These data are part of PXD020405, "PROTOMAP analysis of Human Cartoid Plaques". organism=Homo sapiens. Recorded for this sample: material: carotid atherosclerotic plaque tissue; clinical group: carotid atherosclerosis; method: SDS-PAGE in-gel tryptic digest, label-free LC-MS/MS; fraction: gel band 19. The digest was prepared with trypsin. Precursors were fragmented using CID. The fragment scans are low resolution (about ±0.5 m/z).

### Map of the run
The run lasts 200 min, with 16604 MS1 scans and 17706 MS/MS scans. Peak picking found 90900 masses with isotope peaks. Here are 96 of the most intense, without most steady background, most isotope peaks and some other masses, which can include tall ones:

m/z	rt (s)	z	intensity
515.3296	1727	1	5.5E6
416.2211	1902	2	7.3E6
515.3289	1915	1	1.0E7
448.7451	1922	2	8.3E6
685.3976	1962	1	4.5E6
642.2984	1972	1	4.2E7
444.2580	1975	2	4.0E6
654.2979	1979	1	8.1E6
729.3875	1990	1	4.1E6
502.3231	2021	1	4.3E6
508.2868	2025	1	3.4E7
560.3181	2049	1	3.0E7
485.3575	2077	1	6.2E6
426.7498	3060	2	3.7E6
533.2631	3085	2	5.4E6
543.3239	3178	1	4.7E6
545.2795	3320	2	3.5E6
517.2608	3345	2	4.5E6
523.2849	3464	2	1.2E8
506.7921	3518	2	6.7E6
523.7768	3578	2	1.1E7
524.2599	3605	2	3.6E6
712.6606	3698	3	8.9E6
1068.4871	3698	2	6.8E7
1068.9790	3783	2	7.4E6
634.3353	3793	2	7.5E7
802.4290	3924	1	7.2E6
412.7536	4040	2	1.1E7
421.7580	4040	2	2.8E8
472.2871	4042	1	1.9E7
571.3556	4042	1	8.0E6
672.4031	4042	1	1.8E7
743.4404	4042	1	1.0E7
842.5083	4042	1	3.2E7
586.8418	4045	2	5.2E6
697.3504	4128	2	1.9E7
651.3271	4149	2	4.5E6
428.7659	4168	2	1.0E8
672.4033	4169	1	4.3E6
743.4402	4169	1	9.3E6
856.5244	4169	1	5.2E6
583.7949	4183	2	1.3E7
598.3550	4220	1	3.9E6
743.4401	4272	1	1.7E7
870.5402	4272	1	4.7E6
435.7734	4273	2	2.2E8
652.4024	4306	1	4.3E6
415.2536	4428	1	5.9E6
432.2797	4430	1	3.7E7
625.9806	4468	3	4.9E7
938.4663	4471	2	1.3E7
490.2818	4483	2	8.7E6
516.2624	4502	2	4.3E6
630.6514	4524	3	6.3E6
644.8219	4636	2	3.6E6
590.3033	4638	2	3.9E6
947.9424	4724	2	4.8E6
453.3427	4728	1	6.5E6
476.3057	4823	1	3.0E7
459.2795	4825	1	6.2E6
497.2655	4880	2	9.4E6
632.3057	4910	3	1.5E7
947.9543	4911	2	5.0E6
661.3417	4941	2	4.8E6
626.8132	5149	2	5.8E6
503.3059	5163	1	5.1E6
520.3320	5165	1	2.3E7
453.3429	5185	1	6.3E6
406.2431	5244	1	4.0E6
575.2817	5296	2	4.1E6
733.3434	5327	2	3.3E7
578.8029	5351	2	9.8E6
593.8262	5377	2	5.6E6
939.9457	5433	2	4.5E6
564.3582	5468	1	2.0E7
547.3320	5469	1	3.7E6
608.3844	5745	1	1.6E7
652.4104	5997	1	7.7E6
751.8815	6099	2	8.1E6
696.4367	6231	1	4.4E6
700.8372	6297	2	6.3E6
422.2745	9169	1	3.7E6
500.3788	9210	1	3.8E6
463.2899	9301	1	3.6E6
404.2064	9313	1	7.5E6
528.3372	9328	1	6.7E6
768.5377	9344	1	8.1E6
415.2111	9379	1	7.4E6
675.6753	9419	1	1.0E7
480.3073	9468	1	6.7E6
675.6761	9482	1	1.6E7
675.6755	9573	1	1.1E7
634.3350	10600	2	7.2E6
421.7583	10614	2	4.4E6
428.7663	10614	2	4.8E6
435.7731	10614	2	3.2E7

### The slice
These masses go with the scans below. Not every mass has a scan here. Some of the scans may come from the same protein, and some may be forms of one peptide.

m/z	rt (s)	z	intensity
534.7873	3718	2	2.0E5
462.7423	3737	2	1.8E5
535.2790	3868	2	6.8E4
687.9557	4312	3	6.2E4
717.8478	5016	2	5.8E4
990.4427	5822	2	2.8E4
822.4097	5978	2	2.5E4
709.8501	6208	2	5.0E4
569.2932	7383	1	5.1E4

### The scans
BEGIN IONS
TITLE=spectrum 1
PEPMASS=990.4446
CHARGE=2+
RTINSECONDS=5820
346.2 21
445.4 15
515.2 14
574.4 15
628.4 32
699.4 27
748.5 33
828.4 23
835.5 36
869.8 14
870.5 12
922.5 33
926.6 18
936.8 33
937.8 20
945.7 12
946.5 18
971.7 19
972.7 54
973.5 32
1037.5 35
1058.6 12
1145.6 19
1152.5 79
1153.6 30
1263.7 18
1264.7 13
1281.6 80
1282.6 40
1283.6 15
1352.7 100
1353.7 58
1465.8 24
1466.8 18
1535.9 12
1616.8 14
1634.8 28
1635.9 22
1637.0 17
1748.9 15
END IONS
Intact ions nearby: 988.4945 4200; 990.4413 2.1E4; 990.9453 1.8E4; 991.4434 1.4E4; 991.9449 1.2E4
Candidate: GALC[Carbamidomethyl]LLAEDDSSC[Propionamide]EVNGR, 0.90
What each peak is:
346.2 → y3
445.4 → y4
515.2 → b5
574.4 → y5
628.4 → b6
699.4 → b7
748.5 → y6
828.4 → b8
835.5 → y7
869.8 → y15++
922.5 → y8
926.6 → y16++
1037.5 → y9
1058.6 → b10
1145.6 → b11
1152.5 → y10
1153.6 → y10 isotope
1263.7 → y11-H2O
1264.7 → y11-H2O isotope
1281.6 → y11
1282.6 → y11 isotope
1352.7 → y12
1353.7 → y12 isotope
1465.8 → y13
1466.8 → y13 isotope
1616.8 → b15-H2O
1634.8 → b15
1635.9 → b15 isotope
1748.9 → b16

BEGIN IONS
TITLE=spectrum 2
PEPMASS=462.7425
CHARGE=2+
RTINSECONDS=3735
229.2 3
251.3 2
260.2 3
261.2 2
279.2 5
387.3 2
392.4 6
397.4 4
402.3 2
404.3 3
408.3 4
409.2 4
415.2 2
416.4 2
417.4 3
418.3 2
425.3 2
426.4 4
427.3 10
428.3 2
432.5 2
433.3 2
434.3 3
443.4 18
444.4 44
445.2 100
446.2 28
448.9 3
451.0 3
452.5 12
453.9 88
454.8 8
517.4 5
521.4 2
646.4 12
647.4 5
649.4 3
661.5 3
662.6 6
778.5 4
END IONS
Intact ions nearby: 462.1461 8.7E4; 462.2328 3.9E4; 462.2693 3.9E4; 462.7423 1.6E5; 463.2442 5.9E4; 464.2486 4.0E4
Candidate: YDEKNKK, 0.90
What each peak is:
251.3 → a2
279.2 → b2
408.3 → b3
453.9 → parent-H2O++
517.4 → y4
646.4 → y5
647.4 → y5 isotope
778.5 → b6

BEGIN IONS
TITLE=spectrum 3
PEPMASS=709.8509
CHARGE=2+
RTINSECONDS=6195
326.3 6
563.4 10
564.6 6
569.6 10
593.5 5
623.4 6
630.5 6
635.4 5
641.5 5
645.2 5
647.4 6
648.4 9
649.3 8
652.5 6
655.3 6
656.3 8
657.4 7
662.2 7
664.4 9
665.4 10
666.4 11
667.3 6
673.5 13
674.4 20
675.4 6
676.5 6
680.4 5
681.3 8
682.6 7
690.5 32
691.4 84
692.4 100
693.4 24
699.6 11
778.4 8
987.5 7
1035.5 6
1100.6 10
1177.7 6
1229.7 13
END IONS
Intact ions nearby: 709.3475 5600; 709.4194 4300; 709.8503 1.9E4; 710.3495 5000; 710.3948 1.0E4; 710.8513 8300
Candidate: AAVAASGLNTMLEGN, 0.90
What each peak is:
563.4 → y5
623.4 → b8-H2O
641.5 → b8
647.4 → y6-NH3
664.4 → y6
778.4 → y7
987.5 → b11
1035.5 → y10
1100.6 → b12
1177.7 → y12
1229.7 → b13

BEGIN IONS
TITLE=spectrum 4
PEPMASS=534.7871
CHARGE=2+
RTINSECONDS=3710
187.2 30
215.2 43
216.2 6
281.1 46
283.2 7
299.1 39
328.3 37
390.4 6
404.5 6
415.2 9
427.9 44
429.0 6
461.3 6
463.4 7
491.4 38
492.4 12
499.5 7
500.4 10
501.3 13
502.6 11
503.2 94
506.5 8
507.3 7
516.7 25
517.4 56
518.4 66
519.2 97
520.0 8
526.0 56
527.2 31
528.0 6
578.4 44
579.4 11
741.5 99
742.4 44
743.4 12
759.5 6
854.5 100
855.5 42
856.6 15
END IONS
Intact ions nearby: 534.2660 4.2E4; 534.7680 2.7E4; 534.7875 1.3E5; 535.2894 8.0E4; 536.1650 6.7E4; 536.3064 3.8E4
Candidate: TLIYSTNTR, 0.99
What each peak is:
187.2 → a2
215.2 → b2
328.3 → b3
390.4 → y3
427.9 → y7++
463.4 → a4
491.4 → y4
492.4 → y4 isotope
526.0 → parent-H2O++
578.4 → y5
579.4 → y5 isotope
741.5 → y6
742.4 → y6 isotope
854.5 → y7
855.5 → y7 isotope

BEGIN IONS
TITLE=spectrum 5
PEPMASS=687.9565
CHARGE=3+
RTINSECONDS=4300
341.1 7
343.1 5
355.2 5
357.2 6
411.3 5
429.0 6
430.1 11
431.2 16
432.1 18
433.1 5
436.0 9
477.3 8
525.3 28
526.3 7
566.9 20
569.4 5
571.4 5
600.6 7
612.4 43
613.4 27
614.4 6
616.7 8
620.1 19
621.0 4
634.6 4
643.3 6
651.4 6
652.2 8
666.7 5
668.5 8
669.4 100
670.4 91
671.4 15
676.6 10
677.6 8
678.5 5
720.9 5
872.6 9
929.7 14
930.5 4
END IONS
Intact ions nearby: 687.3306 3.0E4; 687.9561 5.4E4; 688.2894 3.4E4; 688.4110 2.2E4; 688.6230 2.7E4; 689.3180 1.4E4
Candidate: GFNC[Carbamidomethyl]E[Methyl]SKPEAEETC[Carbamidomethyl]FDK, 0.10; GFNC[Carbamidomethyl]ESKPEAE[Methyl]ETC[Carbamidomethyl]FDK, 0.10; GFNC[Carbamidomethyl]ESKPEAEE[Methyl]TC[Carbamidomethyl]FDK, 0.10
The doubt is over which residue is modified.
What each peak is (top candidate):
569.4 → y4
620.1 → y15+++
652.2 → y5-H2O
669.4 → y16+++
720.9 → y12++
872.6 → y14++
929.7 → y15++

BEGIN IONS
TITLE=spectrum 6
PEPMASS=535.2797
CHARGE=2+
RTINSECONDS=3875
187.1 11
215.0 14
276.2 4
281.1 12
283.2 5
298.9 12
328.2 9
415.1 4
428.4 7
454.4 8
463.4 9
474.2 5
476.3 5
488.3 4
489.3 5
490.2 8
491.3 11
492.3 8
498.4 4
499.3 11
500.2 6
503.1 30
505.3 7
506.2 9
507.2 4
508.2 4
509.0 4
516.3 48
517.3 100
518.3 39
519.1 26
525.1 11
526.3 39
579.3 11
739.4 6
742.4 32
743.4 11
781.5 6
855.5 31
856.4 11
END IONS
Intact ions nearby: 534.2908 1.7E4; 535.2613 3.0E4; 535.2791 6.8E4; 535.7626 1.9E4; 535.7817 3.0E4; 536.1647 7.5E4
Against scan 4, the neutral mass is about 0.99 Da heavier. Recurring here: scan 4's b2, b3 and y7++.
Candidate: TLIYSTN[Deamidated]TR, 0.95
What each peak is:
187.1 → a2
215.0 → b2
276.2 → y2
328.2 → b3
428.4 → y7++
474.2 → y4-H2O
491.3 → b4
492.3 → y4
526.3 → parent-H2O++
579.3 → y5
742.4 → y6
743.4 → y6 isotope
855.5 → y7
856.4 → y7 isotope

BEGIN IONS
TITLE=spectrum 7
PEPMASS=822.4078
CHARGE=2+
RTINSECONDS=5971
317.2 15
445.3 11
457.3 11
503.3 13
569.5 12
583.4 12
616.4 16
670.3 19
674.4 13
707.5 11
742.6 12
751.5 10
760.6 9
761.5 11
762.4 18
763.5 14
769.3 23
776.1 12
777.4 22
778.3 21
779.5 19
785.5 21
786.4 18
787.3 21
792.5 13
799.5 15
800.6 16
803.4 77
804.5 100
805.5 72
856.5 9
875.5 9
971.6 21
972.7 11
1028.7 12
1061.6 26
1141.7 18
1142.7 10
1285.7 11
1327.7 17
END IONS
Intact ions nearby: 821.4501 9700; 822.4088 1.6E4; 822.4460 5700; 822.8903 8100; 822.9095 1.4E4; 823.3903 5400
Candidate: SSPVVIDASTAIDAPSN, 0.90
What each peak is:
317.2 → y3
503.3 → y5
583.4 → b6
616.4 → y6
670.3 → a7 or y7-NH3
751.5 → b8-H2O
769.3 → b8
856.5 → b9
875.5 → y9
1028.7 → b11
1061.6 → y11
1141.7 → b12
1142.7 → b12 isotope
1327.7 → b14

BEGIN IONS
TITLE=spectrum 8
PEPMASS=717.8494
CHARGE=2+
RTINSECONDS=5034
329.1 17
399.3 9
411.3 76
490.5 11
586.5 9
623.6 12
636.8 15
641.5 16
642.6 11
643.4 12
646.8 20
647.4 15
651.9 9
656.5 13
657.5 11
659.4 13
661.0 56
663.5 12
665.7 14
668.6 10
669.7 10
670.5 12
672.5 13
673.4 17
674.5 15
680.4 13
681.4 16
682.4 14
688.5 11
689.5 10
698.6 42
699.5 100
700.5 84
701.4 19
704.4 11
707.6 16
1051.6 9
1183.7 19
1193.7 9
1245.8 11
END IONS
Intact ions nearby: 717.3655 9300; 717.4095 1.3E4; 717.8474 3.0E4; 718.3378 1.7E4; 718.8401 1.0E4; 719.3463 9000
Against scan 3, the neutral mass is about 16.00 Da heavier. The peaks in common include that scan's b8. Moved by the same mass: that scan's b13 to 1245.8, y6 to 680.4, y10 to 1051.6, y12 to 1193.7.
Candidate: AAVAASGLNTM[Oxidation]LEGN, 0.70
What each peak is:
641.5 → b8
680.4 → y6
1051.6 → y10
1193.7 → y12
1245.8 → b13

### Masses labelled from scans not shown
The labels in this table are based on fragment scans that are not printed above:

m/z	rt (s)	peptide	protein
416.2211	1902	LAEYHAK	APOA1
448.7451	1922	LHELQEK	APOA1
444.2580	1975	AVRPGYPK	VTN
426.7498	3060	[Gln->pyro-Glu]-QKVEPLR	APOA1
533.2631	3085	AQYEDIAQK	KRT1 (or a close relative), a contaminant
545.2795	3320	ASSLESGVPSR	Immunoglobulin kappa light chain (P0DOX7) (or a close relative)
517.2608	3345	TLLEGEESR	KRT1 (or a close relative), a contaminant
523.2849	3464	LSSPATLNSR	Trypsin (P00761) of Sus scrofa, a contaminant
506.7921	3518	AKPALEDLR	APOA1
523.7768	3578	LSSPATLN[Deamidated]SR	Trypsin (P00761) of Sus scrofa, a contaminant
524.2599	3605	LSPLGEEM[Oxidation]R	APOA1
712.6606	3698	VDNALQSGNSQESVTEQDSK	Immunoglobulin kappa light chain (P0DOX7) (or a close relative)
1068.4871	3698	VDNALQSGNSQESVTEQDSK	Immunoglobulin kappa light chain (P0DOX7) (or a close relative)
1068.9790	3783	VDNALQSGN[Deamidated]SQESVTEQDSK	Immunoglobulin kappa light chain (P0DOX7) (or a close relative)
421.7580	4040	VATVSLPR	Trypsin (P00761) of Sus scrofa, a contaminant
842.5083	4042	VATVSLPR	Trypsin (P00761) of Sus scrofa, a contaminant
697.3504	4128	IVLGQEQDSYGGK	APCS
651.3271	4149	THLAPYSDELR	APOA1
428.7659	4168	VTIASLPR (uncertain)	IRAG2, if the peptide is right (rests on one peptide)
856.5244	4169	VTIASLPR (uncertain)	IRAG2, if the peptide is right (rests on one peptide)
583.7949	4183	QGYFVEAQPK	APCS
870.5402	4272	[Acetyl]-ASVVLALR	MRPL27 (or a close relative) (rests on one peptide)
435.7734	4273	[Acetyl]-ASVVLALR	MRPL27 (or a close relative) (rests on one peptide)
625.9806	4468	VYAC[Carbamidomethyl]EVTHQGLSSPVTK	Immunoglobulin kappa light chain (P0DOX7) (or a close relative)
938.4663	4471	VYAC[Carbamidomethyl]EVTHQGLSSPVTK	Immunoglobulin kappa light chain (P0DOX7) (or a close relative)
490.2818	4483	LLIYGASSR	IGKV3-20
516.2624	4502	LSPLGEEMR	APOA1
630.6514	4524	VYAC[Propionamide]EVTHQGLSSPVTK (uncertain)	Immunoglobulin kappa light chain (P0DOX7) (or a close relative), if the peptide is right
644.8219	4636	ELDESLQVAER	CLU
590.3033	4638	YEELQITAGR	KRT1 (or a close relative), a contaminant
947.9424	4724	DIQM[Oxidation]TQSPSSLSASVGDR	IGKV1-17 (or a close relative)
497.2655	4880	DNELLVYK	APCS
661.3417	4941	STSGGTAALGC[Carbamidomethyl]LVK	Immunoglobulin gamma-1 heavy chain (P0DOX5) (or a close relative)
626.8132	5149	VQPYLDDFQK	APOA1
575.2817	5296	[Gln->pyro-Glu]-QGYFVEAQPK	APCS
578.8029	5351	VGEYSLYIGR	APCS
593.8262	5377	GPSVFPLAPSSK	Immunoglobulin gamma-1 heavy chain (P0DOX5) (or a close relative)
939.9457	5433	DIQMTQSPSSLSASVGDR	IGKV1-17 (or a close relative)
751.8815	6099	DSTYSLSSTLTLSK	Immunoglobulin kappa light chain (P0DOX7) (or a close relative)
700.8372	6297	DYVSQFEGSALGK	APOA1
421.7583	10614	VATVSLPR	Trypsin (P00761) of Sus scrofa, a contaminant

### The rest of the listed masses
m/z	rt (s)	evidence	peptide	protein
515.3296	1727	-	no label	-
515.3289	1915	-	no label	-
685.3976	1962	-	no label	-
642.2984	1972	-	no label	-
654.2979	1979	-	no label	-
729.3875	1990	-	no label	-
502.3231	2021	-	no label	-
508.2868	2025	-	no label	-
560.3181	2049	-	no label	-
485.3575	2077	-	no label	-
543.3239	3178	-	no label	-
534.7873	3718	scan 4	TLIYSTNTR	IGLV8-61
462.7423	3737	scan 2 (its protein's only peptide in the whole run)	YDEKNKK	CNNM2 (rests on one peptide)
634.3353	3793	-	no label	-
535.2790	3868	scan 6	TLIYSTN[Deamidated]TR	IGLV8-61
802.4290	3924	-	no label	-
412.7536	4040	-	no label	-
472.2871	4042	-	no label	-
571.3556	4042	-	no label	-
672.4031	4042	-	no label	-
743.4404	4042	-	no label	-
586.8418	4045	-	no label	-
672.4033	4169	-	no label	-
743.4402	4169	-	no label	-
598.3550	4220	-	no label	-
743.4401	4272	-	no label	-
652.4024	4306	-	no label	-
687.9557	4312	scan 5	GFNC[Carbamidomethyl]E[Methyl]SKPEAEETC[Carbamidomethyl]FDK (only a guess)	FN1, if the peptide is right
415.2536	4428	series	probably an ethoxylated polymer, one of a series with steps of C2H4O	-
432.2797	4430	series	probably an ethoxylated polymer, one of a series with steps of C2H4O	-
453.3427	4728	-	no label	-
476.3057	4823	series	probably an ethoxylated polymer, one of a series with steps of C2H4O	-
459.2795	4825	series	probably an ethoxylated polymer, one of a series with steps of C2H4O	-
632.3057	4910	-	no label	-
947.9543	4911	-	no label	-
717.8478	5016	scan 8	AAVAASGLNTM[Oxidation]LEGN (uncertain)	TGFBI, if the peptide is right
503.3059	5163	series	probably an ethoxylated polymer, one of a series with steps of C2H4O	-
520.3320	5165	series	probably an ethoxylated polymer, one of a series with steps of C2H4O	-
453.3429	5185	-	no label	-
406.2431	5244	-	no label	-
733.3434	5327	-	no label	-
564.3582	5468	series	probably an ethoxylated polymer, one of a series with steps of C2H4O	-
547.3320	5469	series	probably an ethoxylated polymer, one of a series with steps of C2H4O	-
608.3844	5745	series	probably an ethoxylated polymer, one of a series with steps of C2H4O	-
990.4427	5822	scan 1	GALC[Carbamidomethyl]LLAEDDSSC[Propionamide]EVNGR	CCN5
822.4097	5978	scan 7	SSPVVIDASTAIDAPSN	FN1
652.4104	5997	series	probably an ethoxylated polymer, one of a series with steps of C2H4O	-
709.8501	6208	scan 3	AAVAASGLNTMLEGN	TGFBI
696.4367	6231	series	probably an ethoxylated polymer, one of a series with steps of C2H4O	-
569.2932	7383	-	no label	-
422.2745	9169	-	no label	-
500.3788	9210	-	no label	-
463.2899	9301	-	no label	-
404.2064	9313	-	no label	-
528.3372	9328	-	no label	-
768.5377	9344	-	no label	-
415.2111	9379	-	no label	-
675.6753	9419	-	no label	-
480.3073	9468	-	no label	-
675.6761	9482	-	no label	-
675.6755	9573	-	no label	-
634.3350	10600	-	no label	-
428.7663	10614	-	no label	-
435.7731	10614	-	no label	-